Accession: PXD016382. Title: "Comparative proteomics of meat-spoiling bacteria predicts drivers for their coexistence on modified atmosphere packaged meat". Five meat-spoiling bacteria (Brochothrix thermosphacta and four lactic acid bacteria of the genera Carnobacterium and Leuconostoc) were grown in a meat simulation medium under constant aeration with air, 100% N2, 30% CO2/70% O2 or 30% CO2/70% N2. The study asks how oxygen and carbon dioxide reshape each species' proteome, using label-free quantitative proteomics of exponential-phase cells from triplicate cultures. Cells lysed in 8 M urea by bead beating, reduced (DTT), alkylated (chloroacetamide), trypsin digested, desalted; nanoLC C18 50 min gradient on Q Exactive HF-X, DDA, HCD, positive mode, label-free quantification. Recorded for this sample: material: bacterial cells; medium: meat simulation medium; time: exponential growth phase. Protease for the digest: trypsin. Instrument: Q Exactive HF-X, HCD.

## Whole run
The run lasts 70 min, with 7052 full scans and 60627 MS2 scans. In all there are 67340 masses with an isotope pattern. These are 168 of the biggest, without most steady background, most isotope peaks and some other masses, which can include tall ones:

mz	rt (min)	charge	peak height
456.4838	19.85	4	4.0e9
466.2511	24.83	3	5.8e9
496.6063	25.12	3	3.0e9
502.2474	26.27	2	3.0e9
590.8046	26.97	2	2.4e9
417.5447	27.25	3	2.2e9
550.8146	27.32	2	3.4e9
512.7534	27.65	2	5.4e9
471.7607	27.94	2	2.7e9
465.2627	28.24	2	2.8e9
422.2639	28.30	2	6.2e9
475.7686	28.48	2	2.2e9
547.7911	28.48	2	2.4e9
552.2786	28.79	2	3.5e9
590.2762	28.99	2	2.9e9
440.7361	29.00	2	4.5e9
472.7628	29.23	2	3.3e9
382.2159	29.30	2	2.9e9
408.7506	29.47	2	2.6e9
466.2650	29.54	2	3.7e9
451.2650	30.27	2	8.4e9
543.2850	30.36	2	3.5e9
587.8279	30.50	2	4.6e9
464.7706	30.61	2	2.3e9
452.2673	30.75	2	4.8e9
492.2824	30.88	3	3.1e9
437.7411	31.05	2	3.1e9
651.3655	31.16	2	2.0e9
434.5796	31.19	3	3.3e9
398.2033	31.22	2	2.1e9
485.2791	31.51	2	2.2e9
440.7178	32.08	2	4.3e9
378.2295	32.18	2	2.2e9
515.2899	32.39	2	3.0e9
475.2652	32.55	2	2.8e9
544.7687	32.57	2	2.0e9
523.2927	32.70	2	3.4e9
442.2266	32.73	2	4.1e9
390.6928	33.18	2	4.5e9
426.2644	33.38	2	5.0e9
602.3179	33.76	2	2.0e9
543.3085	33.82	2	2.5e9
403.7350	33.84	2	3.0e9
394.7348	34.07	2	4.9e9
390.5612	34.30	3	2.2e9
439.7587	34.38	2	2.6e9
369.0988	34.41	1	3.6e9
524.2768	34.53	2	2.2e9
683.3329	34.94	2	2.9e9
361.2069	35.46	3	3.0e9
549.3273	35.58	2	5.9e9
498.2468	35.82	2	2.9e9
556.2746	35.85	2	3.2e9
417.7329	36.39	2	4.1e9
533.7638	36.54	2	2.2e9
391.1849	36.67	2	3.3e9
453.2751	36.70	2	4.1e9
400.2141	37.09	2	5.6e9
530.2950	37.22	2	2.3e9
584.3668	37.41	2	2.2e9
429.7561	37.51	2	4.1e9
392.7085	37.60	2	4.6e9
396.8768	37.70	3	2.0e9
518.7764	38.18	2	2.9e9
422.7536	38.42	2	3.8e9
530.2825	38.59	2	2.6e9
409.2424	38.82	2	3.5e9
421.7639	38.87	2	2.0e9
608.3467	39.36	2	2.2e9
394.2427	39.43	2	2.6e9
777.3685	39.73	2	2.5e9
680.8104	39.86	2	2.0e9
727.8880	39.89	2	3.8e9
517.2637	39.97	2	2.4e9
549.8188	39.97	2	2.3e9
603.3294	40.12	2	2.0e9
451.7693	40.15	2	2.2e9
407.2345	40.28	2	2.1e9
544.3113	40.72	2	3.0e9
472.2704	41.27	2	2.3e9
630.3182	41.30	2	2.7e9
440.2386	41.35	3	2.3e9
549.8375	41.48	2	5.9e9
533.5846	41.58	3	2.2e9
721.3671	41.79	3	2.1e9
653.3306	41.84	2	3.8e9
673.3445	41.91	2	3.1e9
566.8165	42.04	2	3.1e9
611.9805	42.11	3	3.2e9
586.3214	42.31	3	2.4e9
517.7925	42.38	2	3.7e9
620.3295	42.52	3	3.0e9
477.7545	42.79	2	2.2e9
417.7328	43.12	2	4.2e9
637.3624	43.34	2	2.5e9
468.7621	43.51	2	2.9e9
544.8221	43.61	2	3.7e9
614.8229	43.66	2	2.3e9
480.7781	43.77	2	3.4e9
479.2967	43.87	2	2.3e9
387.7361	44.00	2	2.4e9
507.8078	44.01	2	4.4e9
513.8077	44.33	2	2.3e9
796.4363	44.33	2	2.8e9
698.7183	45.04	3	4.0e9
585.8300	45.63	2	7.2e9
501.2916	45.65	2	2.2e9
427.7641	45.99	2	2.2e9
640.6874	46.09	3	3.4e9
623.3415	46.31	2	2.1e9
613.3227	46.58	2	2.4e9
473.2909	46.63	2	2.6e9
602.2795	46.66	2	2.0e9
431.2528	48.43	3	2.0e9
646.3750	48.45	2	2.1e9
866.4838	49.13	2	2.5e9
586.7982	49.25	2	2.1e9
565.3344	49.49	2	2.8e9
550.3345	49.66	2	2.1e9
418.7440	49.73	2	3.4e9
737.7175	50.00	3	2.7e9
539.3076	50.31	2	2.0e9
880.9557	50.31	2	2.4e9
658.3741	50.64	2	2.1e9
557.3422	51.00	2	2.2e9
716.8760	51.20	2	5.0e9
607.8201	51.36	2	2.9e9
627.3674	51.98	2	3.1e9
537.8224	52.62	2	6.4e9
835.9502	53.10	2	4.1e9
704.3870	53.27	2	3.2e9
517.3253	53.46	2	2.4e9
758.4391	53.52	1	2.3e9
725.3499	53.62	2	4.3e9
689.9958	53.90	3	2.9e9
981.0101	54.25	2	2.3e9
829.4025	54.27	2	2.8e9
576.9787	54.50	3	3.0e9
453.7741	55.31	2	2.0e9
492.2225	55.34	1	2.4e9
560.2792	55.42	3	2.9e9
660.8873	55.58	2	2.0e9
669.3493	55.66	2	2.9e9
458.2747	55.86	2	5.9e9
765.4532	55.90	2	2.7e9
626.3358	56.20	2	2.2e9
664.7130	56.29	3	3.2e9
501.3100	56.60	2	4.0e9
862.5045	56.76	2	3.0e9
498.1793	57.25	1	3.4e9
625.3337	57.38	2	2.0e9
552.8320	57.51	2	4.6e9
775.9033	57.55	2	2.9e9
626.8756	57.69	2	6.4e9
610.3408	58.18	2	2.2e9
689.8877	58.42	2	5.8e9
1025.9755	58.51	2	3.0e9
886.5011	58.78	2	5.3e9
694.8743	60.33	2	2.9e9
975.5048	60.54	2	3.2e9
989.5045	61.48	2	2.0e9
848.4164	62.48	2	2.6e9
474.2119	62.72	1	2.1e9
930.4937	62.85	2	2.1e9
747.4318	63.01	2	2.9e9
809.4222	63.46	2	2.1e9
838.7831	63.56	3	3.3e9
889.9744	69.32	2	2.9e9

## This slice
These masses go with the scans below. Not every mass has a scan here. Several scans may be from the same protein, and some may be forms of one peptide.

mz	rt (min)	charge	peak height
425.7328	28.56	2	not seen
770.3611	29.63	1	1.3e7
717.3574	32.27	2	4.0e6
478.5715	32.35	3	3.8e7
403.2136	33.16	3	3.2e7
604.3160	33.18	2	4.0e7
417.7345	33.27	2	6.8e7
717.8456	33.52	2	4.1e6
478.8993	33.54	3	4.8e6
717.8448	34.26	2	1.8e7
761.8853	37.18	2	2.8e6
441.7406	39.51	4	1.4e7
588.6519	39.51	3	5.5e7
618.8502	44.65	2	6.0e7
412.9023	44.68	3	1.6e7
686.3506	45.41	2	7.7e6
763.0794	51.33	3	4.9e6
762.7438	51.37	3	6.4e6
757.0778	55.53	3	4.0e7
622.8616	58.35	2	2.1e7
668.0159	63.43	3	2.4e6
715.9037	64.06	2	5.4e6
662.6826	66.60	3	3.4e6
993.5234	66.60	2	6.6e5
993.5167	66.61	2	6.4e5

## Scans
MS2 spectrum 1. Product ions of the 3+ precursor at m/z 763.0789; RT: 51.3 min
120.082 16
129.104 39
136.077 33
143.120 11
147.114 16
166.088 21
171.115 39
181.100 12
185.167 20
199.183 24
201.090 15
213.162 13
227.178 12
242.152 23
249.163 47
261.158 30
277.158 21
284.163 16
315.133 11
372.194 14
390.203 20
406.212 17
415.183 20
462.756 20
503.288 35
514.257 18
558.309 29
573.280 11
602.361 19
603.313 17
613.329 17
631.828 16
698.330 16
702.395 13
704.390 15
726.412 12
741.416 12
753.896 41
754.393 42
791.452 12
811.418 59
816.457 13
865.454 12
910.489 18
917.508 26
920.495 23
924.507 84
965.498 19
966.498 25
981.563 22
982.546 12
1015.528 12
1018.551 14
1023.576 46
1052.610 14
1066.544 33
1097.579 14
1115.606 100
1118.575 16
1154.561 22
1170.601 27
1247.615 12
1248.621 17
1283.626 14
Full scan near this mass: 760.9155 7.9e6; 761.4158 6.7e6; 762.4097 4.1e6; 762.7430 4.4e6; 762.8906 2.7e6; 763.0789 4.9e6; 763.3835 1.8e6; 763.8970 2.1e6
Fragment ions: 1115.606: y10 | 924.507: b8 | 811.418: b7 | 1023.576: b9 | 171.115: internal IG | 129.104: y1-H2O | 503.288: y4 | 261.158: y2 | 558.309: y10^2+ | 1170.601: b10 | 917.508: y8 | 199.183: a2 | 390.203: y3 | 462.756: b8^2+ | 185.167: internal LV-CO | 602.361: y5 | 514.257: internal PTTDV | 406.212: b7^2+ | 613.329: internal PTTDVV | 120.082: immonium F | 147.114: y1 | 631.828: y11^2+ | 1018.551: y9 | 372.194: y3-H2O | 816.457: y7 | 213.162: internal LV | 227.178: b2 | 143.120: internal IG-CO
Ranking:
1. IIGHNFELVM[+15.9949]PTTDVVIENK as its M+2 isotope (0.99)
Protein: DUF1810 family protein (KII88_08590, A0AB35G1K8)

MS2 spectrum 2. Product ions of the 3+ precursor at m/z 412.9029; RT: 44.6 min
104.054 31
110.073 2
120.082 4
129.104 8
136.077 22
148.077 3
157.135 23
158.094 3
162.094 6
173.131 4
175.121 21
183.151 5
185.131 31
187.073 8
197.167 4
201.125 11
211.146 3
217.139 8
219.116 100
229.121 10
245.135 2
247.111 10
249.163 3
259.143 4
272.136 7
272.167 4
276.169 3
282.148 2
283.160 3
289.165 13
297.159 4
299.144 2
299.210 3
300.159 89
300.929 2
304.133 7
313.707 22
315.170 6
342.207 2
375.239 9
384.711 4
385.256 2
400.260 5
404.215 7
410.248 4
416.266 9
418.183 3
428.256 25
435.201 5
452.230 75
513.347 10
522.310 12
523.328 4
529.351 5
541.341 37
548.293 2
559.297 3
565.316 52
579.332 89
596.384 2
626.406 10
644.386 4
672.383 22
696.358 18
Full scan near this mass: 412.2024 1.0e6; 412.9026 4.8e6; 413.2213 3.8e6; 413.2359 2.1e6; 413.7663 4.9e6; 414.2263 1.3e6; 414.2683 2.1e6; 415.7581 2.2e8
Fragment ions: 300.159: internal GEL | 452.230: y3 | 565.316: y4 | 541.341: b5 | 104.054: immonium M | 428.256: b4 | 672.383: b6 | 136.077: immonium Y | 175.121: y1 | 696.358: y5 | 289.165: y2 | 513.347: a5 | 272.136: y2-NH3 | 315.170: b3 | 435.201: y3-NH3 | 400.260: a4 | 523.328: b5-H2O | 644.386: a6 | 410.248: b4-H2O | 297.159: b3-H2O | 158.094: y1-NH3 | 283.160: y4^2+ | 282.148: internal GEL-H2O | 548.293: y4-NH3
Ranking:
1. KGELLMIYNR (0.99)
Protein: DUF1810 family protein (KII88_08590, A0AB35G1K8)

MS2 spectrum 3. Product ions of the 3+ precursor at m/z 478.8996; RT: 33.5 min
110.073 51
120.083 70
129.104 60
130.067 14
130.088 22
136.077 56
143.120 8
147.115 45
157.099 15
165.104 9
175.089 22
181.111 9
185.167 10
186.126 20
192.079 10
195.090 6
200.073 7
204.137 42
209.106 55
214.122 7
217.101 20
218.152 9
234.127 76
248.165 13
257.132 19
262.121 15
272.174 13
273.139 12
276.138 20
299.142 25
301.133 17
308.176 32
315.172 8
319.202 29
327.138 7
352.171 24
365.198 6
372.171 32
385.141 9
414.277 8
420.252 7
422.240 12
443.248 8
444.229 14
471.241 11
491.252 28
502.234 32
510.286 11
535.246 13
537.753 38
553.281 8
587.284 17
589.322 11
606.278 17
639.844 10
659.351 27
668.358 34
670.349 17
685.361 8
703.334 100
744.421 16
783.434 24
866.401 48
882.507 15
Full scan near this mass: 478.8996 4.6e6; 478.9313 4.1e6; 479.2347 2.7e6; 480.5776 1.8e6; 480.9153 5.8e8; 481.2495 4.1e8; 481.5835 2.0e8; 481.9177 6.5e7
Fragment ions: 703.334: y7 | 234.127: a2 | 120.083: immonium F | 129.104: y1-H2O | 136.077: immonium Y | 209.106: y4-NH3^2+ | 110.073: immonium H | 866.401: y8 | 147.115: y1 | 537.753: y10^2+ | 502.234: y9^2+ | 308.176: internal VAH | 372.171: internal AHY | 319.202: y3 | 491.252: y5 | 352.171: y7^2+ | 130.088: y1-NH3 | 587.284: y11^2+ | 301.133: internal HY | 606.278: y6 | 262.121: b2 | 273.139: internal HY-CO | 471.241: internal VAHY | 218.152: y2 | 385.141: internal PN[+0.9840]GD
Ranking:
1. NFVAHYPN[+0.9840]GDTAK (0.99)
Protein: DUF1810 family protein (KII88_08590, A0AB35G1K8)

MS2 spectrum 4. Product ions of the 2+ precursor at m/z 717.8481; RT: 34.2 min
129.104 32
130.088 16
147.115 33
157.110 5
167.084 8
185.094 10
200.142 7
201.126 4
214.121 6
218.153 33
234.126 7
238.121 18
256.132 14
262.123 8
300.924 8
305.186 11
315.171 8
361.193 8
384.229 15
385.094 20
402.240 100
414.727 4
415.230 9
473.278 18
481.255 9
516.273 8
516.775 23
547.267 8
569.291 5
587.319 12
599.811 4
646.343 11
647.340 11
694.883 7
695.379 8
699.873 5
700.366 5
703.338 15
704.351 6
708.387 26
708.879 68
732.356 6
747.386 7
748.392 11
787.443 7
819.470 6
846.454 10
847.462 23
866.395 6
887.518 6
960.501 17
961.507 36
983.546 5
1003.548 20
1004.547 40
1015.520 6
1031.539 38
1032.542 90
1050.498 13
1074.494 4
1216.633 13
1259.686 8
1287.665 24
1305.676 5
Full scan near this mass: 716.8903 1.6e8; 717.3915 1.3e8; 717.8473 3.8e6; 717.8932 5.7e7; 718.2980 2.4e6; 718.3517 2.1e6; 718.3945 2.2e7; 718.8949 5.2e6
The same neutral mass as scan 3, at another charge. Shared peaks include scan 3's b2, y1, y2, y7 and y8.
Fragment ions: 147.115: y1 | 218.153: y2 | 129.104: y1-H2O | 130.088: y1-NH3 | 703.338: y7 | 262.123: b2 | 361.193: b3 | 234.126: a2 | 200.142: y2-H2O | 732.356: b6 | 866.395: y8 | 569.291: b5 | 201.126: y2-NH3 | 1074.494: y10
Ranking:
1. NFVAHYPN[+0.9840]GDTAK (0.60)
Protein: DUF1810 family protein (KII88_08590, A0AB35G1K8), if the peptide is right

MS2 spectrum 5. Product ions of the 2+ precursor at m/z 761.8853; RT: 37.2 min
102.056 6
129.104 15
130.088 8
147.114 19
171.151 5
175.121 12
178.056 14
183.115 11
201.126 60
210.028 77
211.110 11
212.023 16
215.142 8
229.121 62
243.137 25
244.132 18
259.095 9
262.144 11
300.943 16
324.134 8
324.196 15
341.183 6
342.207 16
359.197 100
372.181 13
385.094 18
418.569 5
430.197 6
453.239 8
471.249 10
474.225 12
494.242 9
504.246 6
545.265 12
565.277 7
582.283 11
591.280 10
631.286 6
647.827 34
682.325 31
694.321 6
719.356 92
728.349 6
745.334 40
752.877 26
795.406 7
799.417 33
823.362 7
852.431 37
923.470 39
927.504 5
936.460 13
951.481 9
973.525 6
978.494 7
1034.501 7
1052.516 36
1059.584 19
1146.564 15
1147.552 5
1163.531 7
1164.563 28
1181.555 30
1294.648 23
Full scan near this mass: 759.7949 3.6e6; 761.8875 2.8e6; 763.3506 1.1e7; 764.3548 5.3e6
Fragment ions: 359.197: y3 | 229.121: b2 | 201.126: a2 | 923.470: y9 | 852.431: y8 | 1052.516: y10 | 647.827: y12^2+ | 682.325: y6 | 1181.555: y11 | 1164.563: b11 | 752.877: precursor-H2O^2+ | 243.137: internal LE | 1294.648: y12 | 147.114: y1 | 244.132: y2-H2O | 342.207: b3 | 324.196: b3-H2O | 129.104: y1-H2O | 1146.564: b11-H2O | 372.181: internal LEE | 474.225: y4 | 545.265: y5 | 211.110: b2-H2O | 262.144: y2 | 582.283: b5-H2O | 591.280: y11^2+ | 471.249: b4 | 259.095: internal EE | 324.134: internal HAD | 130.088: y1-NH3 | 453.239: b4-H2O | 215.142: internal LE-CO | 795.406: y7 | 1163.531: y11-H2O | 978.494: b9 | 1034.501: y10-H2O | 341.183: y3-H2O | 102.056: a1 | 728.349: b7
Ranking:
1. EVLEEAGIHADPDK (0.99)
Protein: DUF1810 family protein (KII88_08590, A0AB35G1K8)

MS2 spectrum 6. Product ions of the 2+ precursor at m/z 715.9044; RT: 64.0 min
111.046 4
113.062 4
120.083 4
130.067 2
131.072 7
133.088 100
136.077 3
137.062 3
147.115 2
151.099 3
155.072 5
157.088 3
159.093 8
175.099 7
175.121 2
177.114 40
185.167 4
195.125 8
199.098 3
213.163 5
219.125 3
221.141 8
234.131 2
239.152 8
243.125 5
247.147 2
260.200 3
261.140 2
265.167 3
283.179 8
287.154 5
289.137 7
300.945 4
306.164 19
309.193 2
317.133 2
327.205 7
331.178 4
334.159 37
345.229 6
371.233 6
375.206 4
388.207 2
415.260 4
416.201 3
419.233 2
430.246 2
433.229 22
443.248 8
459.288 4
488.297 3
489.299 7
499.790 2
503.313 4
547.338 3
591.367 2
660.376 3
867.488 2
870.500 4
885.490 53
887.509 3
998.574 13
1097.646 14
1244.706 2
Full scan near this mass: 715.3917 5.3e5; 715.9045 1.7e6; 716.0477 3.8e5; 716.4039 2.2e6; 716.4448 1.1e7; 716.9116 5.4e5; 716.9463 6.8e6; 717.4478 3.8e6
Fragment ions: 885.490: y8 | 334.159: b2 | 433.229: b3 | 306.164: a2 | 1097.646: y10 | 998.574: y9 | 443.248: y8^2+ | 159.093: immonium W | 345.229: y3 | 120.083: immonium F | 660.376: y6 | 499.790: y9^2+ | 1244.706: y11 | 867.488: b7-NH3 | 175.121: y1
Ranking:
1. WFVLPQLSDLGR (0.99)
Protein: DUF1810 family protein (KII88_08590, A0AB35G1K8)

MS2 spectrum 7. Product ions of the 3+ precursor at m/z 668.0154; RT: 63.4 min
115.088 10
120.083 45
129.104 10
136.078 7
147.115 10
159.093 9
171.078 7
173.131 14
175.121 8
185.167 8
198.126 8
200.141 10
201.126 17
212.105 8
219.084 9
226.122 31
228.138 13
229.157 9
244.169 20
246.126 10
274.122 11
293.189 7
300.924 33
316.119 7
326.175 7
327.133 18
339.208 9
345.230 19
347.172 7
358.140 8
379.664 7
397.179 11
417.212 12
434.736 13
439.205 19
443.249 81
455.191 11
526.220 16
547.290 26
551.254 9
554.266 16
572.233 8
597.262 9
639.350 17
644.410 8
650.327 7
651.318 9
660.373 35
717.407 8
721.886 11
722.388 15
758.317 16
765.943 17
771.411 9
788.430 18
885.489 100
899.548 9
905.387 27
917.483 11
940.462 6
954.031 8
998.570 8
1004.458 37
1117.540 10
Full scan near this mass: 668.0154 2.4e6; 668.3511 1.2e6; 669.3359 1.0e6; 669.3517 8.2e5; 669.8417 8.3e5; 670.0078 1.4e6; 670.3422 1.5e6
Compared with scan 6, the neutral mass is about 571.23 Da heavier. The peaks in common include that scan's y1, y3, y6, y8, y8^2+ and y9. Moved by the same mass: scan 6's b2 to 905.387 (b6 here), b3 to 1004.458 (b7 here).
Fragment ions: 885.489: y8 | 443.249: y8^2+ | 120.083: immonium F | 1004.458: b7 | 660.373: y6 | 226.122: internal PQ | 905.387: b6 | 547.290: y5 | 345.230: y3 | 788.430: y7 | 201.126: internal LS | 758.317: b5 | 173.131: internal LS-CO | 434.736: y8-NH3^2+ | 1117.540: b8 | 339.208: internal LPQ | 771.411: y7-NH3 | 159.093: immonium W | 572.233: b4 | 198.126: internal PQ-CO | 998.570: y9 | 175.121: y1 | 379.664: b5^2+ | 940.462: b7-CH4SO
Ranking:
1. THWM[+15.9949]WFVLPQLSDLGR (0.99)
Protein: DUF1810 family protein (KII88_08590, A0AB35G1K8)

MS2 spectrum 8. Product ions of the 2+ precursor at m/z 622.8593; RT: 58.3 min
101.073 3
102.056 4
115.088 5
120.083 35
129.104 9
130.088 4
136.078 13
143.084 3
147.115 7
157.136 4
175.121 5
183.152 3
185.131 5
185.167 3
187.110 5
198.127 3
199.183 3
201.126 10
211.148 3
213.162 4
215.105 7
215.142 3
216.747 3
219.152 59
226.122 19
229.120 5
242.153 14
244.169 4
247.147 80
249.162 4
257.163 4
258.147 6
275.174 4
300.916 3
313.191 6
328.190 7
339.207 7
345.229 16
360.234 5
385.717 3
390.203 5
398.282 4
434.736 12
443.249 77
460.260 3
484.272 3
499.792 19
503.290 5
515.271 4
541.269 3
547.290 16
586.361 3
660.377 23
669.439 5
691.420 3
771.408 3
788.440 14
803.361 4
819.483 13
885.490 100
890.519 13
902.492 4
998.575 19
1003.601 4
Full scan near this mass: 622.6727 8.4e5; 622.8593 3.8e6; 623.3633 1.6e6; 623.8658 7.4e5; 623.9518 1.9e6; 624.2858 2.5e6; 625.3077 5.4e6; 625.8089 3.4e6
Compared with scan 6, this peptide measures about 186.09 Da lighter. The peaks in common include scan 6's y1, y3, y6, y8, y8^2+, y9 and y9^2+.
Fragment ions: 885.490: y8 | 247.147: b2 | 443.249: y8^2+ | 219.152: a2 | 120.083: immonium F | 660.377: y6 | 499.792: y9^2+ | 226.122: internal PQ | 998.575: y9 | 345.229: y3 | 547.290: y5 | 788.440: y7 | 242.153: internal QL | 434.736: y8-NH3^2+ | 201.126: internal LS | 339.207: internal LPQ | 229.120: internal DL | 175.121: y1 | 360.234: b3 | 213.162: internal VL | 211.148: internal LP | 771.408: y7-NH3 | 198.127: internal PQ-CO | 185.167: internal VL-CO | 541.269: internal PQLSD | 460.260: y4 | 183.152: internal LP-CO | 101.073: immonium Q | 385.717: y7-H2O^2+
Ranking:
1. FVLPQLSDLGR (0.99)
Protein: DUF1810 family protein (KII88_08590, A0AB35G1K8)

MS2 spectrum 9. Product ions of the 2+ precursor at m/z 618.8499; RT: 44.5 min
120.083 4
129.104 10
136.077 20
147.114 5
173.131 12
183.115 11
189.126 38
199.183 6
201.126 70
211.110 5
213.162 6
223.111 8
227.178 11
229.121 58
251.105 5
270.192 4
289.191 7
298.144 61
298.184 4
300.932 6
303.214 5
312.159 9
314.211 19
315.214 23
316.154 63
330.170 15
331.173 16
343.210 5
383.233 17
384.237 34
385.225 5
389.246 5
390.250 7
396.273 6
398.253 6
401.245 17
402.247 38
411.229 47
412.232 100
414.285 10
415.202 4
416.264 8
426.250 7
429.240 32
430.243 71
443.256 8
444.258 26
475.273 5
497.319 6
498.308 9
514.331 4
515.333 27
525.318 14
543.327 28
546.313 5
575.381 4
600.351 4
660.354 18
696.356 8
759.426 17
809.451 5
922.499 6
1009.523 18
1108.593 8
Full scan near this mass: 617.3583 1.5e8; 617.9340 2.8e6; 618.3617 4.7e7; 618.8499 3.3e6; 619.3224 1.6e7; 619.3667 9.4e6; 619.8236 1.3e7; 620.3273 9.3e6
Fragment ions: 298.144: b3-NH3 | 411.229: b4-NH3 | 136.077: immonium Y | 1108.593: y9 | 696.356: y5
Ranking:
1. KGELLMIYNR (0.60)
Protein: DUF1810 family protein (KII88_08590, A0AB35G1K8), if the peptide is right

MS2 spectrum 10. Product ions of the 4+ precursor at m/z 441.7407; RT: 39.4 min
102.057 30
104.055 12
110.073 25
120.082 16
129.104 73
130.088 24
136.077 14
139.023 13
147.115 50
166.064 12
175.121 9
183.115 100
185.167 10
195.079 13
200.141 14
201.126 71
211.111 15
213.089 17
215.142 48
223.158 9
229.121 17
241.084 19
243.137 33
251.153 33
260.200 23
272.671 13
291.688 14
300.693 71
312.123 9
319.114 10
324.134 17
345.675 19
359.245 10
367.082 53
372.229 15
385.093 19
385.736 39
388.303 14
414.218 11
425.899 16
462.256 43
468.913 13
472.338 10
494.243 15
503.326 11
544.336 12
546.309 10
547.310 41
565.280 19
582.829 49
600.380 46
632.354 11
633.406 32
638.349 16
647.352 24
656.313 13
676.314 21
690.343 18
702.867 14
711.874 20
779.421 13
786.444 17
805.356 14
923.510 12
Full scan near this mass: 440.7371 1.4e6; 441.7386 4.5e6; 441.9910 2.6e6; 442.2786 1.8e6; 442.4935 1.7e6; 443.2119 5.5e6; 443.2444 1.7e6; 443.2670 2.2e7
Relative to scan 5, the neutral mass is about 241.18 Da heavier. Recurring here: that scan's b2 and y1. Shifted by that mass, divided by the ion's charge: scan 5's y2 to 503.326 (y4 here), y3 to 600.380 (y5 here), y5 to 786.444 (y7 here), y6 to 923.510 (y8 here), y11^2+ to 711.874 (y13^2+ here).
Fragment ions: 129.104: y1-H2O | 300.693: y5^2+ | 201.126: a2 | 147.115: y1 | 582.829: y11^2+ | 215.142: internal LE-CO | 600.380: y5 | 462.256: y8^2+ | 547.310: y10^2+ | 243.137: internal LE | 251.153: internal IH | 102.057: a1 | 110.073: immonium H | 647.352: y12^2+ | 130.088: y1-NH3 | 260.200: y2 | 711.874: y13^2+ | 324.134: internal HAD | 229.121: b2 | 213.089: internal DP | 786.444: y7 | 638.349: y12-H2O^2+ | 211.111: b2-H2O | 291.688: y5-H2O^2+ | 702.867: y13-H2O^2+ | 923.510: y8 | 503.326: y4 | 223.158: internal IH-CO
Ranking:
1. EVLEEAGIHADPDKLK (0.99)
Protein: DUF1810 family protein (KII88_08590, A0AB35G1K8)

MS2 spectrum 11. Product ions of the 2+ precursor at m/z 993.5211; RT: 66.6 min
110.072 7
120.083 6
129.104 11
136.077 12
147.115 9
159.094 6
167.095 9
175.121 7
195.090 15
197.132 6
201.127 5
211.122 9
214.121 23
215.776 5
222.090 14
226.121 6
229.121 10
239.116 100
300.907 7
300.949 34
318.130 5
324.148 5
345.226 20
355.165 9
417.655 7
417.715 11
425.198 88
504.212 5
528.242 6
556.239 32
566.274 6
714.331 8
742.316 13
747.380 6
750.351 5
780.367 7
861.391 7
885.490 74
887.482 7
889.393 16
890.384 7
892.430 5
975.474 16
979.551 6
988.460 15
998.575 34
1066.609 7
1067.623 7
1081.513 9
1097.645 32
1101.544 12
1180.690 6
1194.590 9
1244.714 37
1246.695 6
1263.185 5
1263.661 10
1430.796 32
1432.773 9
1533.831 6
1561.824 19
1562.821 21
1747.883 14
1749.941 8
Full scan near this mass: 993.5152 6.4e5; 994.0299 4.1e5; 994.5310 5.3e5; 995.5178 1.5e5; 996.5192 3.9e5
Against scan 7, the neutral mass is about 16.00 Da lighter. Recurring here: scan 7's y1, y3, y8 and y9. Moved by the same mass: scan 7's b4 to 556.239, b5 to 742.316, b6 to 889.393, b7 to 988.460, b8 to 1101.544.
Fragment ions: 239.116: b2 | 425.198: b3 | 885.490: y8 | 1244.714: y11 | 998.575: y9 | 1097.645: y10 | 1430.796: y12 | 556.239: b4 | 1562.821: y13 isotope | 345.226: y3 | 1561.824: y13 | 889.393: b6 | 988.460: b7 | 742.316: b5 | 1101.544: b8 | 229.121: internal DL | 211.122: a2 | 714.331: a5 | 110.072: immonium H | 175.121: y1 | 861.391: a6 | 226.121: internal PQ | 120.083: immonium F | 528.242: a4 | 159.094: immonium W | 324.148: internal HW | 504.212: internal WMW | 318.130: internal WM | 201.127: internal LS
Ranking:
1. THWMWFVLPQLSDLGR (0.99)
Protein: DUF1810 family protein (KII88_08590, A0AB35G1K8)

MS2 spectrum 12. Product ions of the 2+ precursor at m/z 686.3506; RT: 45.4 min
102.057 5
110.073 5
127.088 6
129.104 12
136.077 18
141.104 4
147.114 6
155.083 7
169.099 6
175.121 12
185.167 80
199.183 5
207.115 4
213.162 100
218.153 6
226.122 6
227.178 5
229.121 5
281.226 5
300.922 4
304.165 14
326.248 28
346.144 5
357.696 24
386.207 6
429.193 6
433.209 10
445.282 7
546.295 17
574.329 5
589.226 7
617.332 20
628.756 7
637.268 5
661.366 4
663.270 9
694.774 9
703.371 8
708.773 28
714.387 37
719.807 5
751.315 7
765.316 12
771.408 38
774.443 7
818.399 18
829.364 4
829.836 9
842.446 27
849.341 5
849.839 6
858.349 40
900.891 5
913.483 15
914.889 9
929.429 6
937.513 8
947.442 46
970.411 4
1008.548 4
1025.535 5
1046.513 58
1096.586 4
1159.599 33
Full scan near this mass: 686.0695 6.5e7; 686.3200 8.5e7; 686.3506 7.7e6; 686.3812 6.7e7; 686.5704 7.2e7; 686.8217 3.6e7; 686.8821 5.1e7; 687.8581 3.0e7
Fragment ions: 136.077: immonium Y | 129.104: y1-H2O | 937.513: y8 | 774.443: y7 | 147.114: y1 | 346.144: b3-H2O | 102.057: a1 | 1008.548: y9
Ranking:
1. EAYAYLNDATLK (0.90)
Protein: DUF1810 family protein (KII88_08590, A0AB35G1K8)

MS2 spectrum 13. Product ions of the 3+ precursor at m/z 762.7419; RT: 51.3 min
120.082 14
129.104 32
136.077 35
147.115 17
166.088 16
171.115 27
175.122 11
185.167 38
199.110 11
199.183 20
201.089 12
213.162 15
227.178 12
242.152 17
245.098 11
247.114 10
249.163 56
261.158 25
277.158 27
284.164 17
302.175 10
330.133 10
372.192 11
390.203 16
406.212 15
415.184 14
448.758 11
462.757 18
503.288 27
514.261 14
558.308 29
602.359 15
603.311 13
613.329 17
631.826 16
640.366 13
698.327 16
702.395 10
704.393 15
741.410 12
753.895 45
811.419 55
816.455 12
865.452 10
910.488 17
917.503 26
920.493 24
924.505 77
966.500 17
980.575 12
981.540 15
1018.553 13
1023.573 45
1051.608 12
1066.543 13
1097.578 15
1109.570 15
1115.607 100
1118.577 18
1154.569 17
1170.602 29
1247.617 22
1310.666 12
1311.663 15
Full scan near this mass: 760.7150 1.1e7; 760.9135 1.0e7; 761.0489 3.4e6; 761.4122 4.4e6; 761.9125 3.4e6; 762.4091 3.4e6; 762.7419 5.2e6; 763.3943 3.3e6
Fragment ions: 1115.607: y10 | 924.505: b8 | 811.419: b7 | 1023.573: b9 | 185.167: internal LV-CO | 129.104: y1-H2O | 558.308: y10^2+ | 1170.602: b10 | 171.115: internal IG | 503.288: y4 | 917.503: y8 | 261.158: y2 | 199.183: a2 | 462.757: b8^2+ | 613.329: internal PTTDVV | 147.115: y1 | 390.203: y3 | 631.826: y11^2+ | 602.359: y5 | 213.162: internal LV | 406.212: b7^2+ | 120.082: immonium F | 1018.553: y9 | 816.455: y7 | 227.178: b2 | 372.192: y3-H2O | 199.110: internal PT | 245.098: internal M[+15.9949]P | 247.114: internal VM[+15.9949]
Ranking:
1. IIGHNFELVM[+15.9949]PTTDVVIENK as its M+1 isotope (0.90)
Protein: DUF1810 family protein (KII88_08590, A0AB35G1K8)

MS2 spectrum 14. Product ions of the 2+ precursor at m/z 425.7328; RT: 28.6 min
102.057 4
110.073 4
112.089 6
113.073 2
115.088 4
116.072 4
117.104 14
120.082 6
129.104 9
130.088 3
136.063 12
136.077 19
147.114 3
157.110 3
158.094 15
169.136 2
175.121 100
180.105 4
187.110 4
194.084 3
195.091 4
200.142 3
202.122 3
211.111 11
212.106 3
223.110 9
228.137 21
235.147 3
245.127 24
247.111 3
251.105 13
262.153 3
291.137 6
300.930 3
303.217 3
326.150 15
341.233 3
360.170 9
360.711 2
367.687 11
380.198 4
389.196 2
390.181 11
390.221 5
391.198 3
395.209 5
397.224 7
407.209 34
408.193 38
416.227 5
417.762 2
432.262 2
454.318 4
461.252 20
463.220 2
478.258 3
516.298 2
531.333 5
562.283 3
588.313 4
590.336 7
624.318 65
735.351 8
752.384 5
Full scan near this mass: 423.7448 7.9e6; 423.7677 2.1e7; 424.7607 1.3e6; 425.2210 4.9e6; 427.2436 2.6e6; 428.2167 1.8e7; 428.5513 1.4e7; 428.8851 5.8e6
Fragment ions: 175.121: y1 | 158.094: y1-NH3 | 590.336: y6 | 112.089: immonium R-NH3 | 157.110: y1-H2O | 432.262: y4
Ranking:
1. LM[+15.9949]GTISGR (0.85)
Protein: DUF1810 family protein (KII88_08590, A0AB35G1K8)

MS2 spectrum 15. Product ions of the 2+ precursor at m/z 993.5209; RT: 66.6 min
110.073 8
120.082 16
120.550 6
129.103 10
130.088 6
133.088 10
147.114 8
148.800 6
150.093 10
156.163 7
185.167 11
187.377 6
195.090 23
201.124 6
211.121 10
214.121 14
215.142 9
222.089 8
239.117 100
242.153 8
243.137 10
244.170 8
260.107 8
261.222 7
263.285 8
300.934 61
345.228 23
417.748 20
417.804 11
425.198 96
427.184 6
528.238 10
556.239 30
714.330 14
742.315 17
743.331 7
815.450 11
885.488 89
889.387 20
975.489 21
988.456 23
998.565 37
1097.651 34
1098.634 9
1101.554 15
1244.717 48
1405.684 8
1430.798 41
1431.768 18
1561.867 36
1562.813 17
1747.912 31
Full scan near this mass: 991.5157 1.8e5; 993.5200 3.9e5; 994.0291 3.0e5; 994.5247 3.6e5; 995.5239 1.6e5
The same precursor as scan 11 and at about the same time. Shared peaks include scan 11's b7, b8, y3, y8, y9, y10, y11 and y12.
Fragment ions: 239.117: b2 | 425.198: b3 | 885.488: y8 | 1244.717: y11 | 1430.798: y12 | 998.565: y9 | 1561.867: y13 | 1097.651: y10 | 1747.912: y14 | 556.239: b4 | 988.456: b7 | 345.228: y3 | 889.387: b6 | 742.315: b5 | 120.082: immonium F | 1101.554: b8 | 714.330: a5 | 211.121: a2 | 110.073: immonium H | 242.153: internal QL | 201.124: internal LS
Ranking:
1. THWMWFVLPQLSDLGR (0.99)
Protein: DUF1810 family protein (KII88_08590, A0AB35G1K8)

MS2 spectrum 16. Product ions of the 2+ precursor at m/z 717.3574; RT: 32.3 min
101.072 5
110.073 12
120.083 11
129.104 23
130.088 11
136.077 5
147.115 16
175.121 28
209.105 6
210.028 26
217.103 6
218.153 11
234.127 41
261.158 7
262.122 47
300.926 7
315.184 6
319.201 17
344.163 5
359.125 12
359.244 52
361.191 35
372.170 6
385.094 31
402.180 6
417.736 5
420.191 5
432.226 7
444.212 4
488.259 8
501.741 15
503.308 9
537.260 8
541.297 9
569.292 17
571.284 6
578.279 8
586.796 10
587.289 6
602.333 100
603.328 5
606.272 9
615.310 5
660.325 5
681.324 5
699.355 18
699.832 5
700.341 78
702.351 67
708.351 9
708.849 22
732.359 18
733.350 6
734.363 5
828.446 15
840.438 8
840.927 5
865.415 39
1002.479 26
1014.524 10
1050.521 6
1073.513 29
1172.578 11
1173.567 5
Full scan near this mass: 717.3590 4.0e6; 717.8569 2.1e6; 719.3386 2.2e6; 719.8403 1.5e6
Relative to scan 3, the neutral mass is about 0.98 Da lighter. Recurring here: that scan's b2, y1, y2 and y3. Moved by the same mass, divided by the ion's charge: that scan's y7 to 702.351, y8 to 865.415, y9^2+ to 501.741, y10^2+ to 537.260, y11^2+ to 586.796.
Fragment ions: 702.351: y7 | 262.122: b2 | 234.127: a2 | 865.415: y8 | 361.191: b3 | 1073.513: y10 | 1002.479: y9 | 129.104: y1-H2O | 732.359: b6 | 569.292: b5 | 319.201: y3 | 147.115: y1 | 501.741: y9^2+ | 110.073: immonium H | 218.153: y2 | 120.083: immonium F | 1172.578: y11 | 130.088: y1-NH3 | 586.796: y11^2+ | 708.351: precursor-H2O^2+ | 541.297: a5 | 578.279: y11-NH3^2+ | 537.260: y10^2+ | 432.226: b4 | 587.289: y6-H2O | 209.105: internal AH | 372.170: internal AHY | 660.325: y12^2+ | 344.163: b3-NH3 | 136.077: immonium Y
Ranking:
1. NFVAHYPNGDTAK (0.90)
Protein: DUF1810 family protein (KII88_08590, A0AB35G1K8)

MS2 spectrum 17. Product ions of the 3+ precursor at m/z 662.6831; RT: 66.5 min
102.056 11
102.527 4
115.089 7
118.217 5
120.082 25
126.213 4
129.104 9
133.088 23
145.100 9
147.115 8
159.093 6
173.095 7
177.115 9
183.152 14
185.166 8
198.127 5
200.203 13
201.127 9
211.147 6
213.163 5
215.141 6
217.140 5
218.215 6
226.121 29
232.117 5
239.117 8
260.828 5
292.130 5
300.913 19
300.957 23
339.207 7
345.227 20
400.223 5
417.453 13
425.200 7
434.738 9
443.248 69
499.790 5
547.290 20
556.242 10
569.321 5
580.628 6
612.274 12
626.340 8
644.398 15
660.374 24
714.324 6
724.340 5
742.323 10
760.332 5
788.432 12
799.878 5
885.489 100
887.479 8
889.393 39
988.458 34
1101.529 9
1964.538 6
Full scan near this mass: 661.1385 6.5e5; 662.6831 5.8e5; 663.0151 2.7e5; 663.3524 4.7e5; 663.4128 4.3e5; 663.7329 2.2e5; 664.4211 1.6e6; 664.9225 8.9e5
The same neutral mass as scan 11, in a different charge state and at about the same time. Recurring here: scan 11's b2, b3, b4, b5, b6, b7, y3 and y8.
Fragment ions: 885.489: y8 | 443.248: y8^2+ | 889.393: b6 | 988.458: b7 | 226.121: internal PQ | 120.082: immonium F | 660.374: y6 | 547.290: y5 | 345.227: y3 | 183.152: internal LP-CO | 788.432: y7 | 556.242: b4 | 742.323: b5 | 434.738: y8-NH3^2+ | 201.127: internal LS | 185.166: internal VL-CO | 239.117: b2 | 425.200: b3 | 339.207: internal LPQ | 211.147: internal LP | 714.324: a5 | 159.093: immonium W | 198.127: internal PQ-CO | 499.790: y9^2+ | 213.163: internal VL
Ranking:
1. THWMWFVLPQLSDLGR (0.99)
Protein: DUF1810 family protein (KII88_08590, A0AB35G1K8)

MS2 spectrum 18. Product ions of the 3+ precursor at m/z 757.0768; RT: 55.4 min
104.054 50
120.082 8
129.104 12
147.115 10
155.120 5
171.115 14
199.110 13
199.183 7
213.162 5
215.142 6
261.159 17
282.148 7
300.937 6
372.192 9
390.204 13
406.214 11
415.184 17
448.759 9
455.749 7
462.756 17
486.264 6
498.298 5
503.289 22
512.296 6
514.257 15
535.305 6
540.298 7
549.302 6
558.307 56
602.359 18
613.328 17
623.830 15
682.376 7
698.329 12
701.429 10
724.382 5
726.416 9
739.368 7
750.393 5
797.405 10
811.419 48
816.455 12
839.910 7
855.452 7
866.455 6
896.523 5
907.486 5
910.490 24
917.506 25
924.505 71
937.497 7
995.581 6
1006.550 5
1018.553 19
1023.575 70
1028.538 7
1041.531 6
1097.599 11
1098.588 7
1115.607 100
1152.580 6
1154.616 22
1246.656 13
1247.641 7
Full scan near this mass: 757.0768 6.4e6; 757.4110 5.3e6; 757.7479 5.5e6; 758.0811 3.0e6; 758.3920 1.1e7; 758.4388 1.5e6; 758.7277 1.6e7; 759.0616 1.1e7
Fragment ions: 1115.607: y10 | 924.505: b8 | 1023.575: b9 | 558.307: y10^2+ | 104.054: immonium M | 811.419: b7 | 917.506: y8 | 1154.616: b10 | 503.289: y4 | 1018.553: y9 | 602.359: y5 | 613.328: internal PTTDVV | 261.159: y2 | 415.184: internal PTTD | 462.756: b8^2+ | 623.830: y11^2+ | 514.257: internal PTTDV | 171.115: internal IG | 199.110: internal PT | 390.204: y3 | 1246.656: y11 | 129.104: y1-H2O | 816.455: y7 | 406.214: b7^2+ | 1097.599: y10-H2O | 147.115: y1 | 701.429: y6 | 372.192: y3-H2O | 120.082: immonium F | 1098.588: y10-NH3 | 682.376: b6 | 199.183: a2 | 512.296: b9^2+ | 995.581: a9 | 486.264: y4-NH3 | 535.305: b5 | 549.302: y10-H2O^2+ | 1006.550: b9-NH3 | 907.486: b8-NH3 | 213.162: internal LV
Ranking:
1. IIGHNFELVMPTTDVVIENK (0.99)
Protein: DUF1810 family protein (KII88_08590, A0AB35G1K8)

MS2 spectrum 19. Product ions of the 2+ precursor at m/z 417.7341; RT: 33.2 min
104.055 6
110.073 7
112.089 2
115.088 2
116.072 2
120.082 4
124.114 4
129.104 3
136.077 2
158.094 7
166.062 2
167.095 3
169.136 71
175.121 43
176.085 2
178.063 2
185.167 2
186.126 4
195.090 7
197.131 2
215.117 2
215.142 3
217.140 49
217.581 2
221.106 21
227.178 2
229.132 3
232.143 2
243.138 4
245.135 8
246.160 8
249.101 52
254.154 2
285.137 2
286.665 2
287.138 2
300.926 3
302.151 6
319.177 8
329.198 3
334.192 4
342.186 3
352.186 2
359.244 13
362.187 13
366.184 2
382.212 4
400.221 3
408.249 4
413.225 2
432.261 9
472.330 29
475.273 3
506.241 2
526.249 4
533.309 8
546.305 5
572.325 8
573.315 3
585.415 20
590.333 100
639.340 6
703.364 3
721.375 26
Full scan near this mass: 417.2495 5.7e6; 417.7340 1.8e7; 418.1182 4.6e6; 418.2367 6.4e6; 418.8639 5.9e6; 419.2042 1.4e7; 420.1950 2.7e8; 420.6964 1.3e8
Compared with scan 14, this peptide measures about 16.00 Da lighter. Recurring here: scan 14's y1, y4 and y6.
Fragment ions: 590.333: y6 | 217.140: a2 | 175.121: y1 | 721.375: y7 | 432.261: y4 | 319.177: y3 | 533.309: y5 | 572.325: y6-H2O | 245.135: b2 | 158.094: y1-NH3 | 302.151: y3-NH3 | 104.055: immonium M | 215.142: internal TI | 703.364: y7-H2O | 197.131: internal TI-H2O | 286.665: y6-H2O^2+ | 215.117: y2-NH3 | 232.143: y2 | 112.089: immonium R-NH3 | 352.186: y7-H2O^2+
Ranking:
1. LMGTISGR (0.99)
Protein: DUF1810 family protein (KII88_08590, A0AB35G1K8)

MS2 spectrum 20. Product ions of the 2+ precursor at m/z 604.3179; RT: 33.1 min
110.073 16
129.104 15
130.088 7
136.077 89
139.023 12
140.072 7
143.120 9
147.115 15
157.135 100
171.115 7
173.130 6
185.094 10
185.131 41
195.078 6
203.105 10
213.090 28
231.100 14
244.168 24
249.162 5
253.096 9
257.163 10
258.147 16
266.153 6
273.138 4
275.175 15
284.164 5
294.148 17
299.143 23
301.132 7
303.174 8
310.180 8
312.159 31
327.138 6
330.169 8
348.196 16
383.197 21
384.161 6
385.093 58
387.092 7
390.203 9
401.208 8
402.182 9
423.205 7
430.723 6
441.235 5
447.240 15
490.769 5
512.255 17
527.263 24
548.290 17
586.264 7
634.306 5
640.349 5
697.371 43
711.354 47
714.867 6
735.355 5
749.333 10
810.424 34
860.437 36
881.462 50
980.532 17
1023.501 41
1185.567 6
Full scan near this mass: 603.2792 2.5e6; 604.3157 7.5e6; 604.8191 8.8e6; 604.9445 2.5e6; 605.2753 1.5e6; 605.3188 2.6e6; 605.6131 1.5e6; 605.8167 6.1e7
Fragment ions: 157.135: a2 | 136.077: immonium Y | 697.371: y6 | 185.131: b2 | 1023.501: y8 | 860.437: y7 | 527.263: y4 | 299.143: internal YY-CO | 512.255: y8^2+ | 348.196: b3 | 110.073: immonium H | 258.147: y2-NH3 | 147.115: y1 | 275.175: y2 | 129.104: y1-H2O | 257.163: y2-H2O | 143.120: internal GI-CO | 390.203: y3 | 253.096: internal HD | 171.115: internal GI | 423.205: internal GIHD | 130.088: y1-NH3 | 384.161: internal YYG | 430.723: y7^2+ | 327.138: internal YY | 640.349: y5
Ranking:
1. AIYYGIHDQK (0.99)
Protein: DUF1810 family protein (KII88_08590, A0AB35G1K8)

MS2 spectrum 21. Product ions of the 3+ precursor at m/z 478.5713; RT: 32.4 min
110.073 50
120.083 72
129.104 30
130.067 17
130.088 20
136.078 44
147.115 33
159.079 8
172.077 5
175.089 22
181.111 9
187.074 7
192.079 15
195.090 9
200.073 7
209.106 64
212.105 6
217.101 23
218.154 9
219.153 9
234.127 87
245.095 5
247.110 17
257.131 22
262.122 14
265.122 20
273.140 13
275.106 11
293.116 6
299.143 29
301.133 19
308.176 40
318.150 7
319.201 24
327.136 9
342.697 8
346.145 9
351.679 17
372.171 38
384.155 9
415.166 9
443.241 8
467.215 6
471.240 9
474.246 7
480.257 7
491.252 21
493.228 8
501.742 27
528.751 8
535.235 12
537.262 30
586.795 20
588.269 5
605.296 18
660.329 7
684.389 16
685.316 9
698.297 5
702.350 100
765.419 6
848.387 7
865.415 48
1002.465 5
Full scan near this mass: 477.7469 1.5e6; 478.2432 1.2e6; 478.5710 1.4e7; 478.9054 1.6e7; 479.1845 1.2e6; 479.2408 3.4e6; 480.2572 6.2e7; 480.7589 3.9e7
The same neutral mass as scan 16, in a different charge state and at about the same time. The peaks in common include scan 16's y2, y3, y7, y8, y9^2+, y10^2+, y11^2+ and y12^2+.
Fragment ions: 702.350: y7 | 234.127: a2 | 120.083: immonium F | 209.106: y4-NH3^2+ | 110.073: immonium H | 865.415: y8 | 136.078: immonium Y | 308.176: internal VAH | 372.171: internal AHY | 147.115: y1 | 129.104: y1-H2O | 537.262: y10^2+ | 501.742: y9^2+ | 319.201: y3 | 491.252: y5 | 586.795: y11^2+ | 130.088: y1-NH3 | 301.133: internal HY | 605.296: y6 | 351.679: y7^2+ | 262.122: b2 | 273.140: internal HY-CO | 218.154: y2 | 471.240: internal VAHY | 384.155: internal PNGD | 528.751: y10-NH3^2+ | 493.228: y9-NH3^2+ | 660.329: y12^2+ | 848.387: y8-NH3 | 212.105: internal PN | 245.095: b2-NH3 | 588.269: y6-NH3
Ranking:
1. NFVAHYPNGDTAK (0.99)
Protein: DUF1810 family protein (KII88_08590, A0AB35G1K8)

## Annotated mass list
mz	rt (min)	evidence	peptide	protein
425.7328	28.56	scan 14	LM[+15.9949]GTISGR	DUF1810 family protein (A0AB35G1K8)
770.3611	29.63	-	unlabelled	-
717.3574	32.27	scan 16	NFVAHYPNGDTAK	DUF1810 family protein (A0AB35G1K8)
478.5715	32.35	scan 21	NFVAHYPNGDTAK	DUF1810 family protein (A0AB35G1K8)
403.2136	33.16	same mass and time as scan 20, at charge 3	AIYYGIHDQK	DUF1810 family protein (A0AB35G1K8)
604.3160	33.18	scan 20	AIYYGIHDQK	DUF1810 family protein (A0AB35G1K8)
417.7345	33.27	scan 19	LMGTISGR	DUF1810 family protein (A0AB35G1K8)
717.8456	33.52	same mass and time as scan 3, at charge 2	NFVAHYPN[+0.9840]GDTAK	DUF1810 family protein (A0AB35G1K8)
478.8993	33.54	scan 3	NFVAHYPN[+0.9840]GDTAK	DUF1810 family protein (A0AB35G1K8)
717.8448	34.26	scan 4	NFVAHYPN[+0.9840]GDTAK (uncertain)	DUF1810 family protein (A0AB35G1K8), if the peptide is right
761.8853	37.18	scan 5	EVLEEAGIHADPDK	DUF1810 family protein (A0AB35G1K8)
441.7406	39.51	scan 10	EVLEEAGIHADPDKLK	DUF1810 family protein (A0AB35G1K8)
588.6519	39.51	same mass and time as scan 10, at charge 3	EVLEEAGIHADPDKLK	DUF1810 family protein (A0AB35G1K8)
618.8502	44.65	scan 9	KGELLMIYNR (uncertain)	DUF1810 family protein (A0AB35G1K8), if the peptide is right
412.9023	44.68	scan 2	KGELLMIYNR	DUF1810 family protein (A0AB35G1K8)
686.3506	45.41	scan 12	EAYAYLNDATLK	DUF1810 family protein (A0AB35G1K8)
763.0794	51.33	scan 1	IIGHNFELVM[+15.9949]PTTDVVIENK as its M+2 isotope	DUF1810 family protein (A0AB35G1K8)
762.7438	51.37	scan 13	IIGHNFELVM[+15.9949]PTTDVVIENK as its M+1 isotope	DUF1810 family protein (A0AB35G1K8)
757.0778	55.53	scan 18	IIGHNFELVMPTTDVVIENK	DUF1810 family protein (A0AB35G1K8)
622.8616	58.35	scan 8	FVLPQLSDLGR	DUF1810 family protein (A0AB35G1K8)
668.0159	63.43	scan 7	THWM[+15.9949]WFVLPQLSDLGR	DUF1810 family protein (A0AB35G1K8)
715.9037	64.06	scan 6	WFVLPQLSDLGR	DUF1810 family protein (A0AB35G1K8)
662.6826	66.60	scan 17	THWMWFVLPQLSDLGR	DUF1810 family protein (A0AB35G1K8)
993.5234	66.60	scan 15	THWMWFVLPQLSDLGR	DUF1810 family protein (A0AB35G1K8)
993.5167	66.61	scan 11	THWMWFVLPQLSDLGR	DUF1810 family protein (A0AB35G1K8)

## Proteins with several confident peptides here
- Scans 1, 2, 3, 5, 6, 7, 8, 10, 11, 12, 13, 14, 15, 16, 17, 18, 19, 20 and 21: 11 peptides of DUF1810 family protein (KII88_08590, A0AB35G1K8). These scans cover residues 14-43, 68-104, 203-218 and 222-243 of its 310 residues. Scans 4 and 9 may belong here too.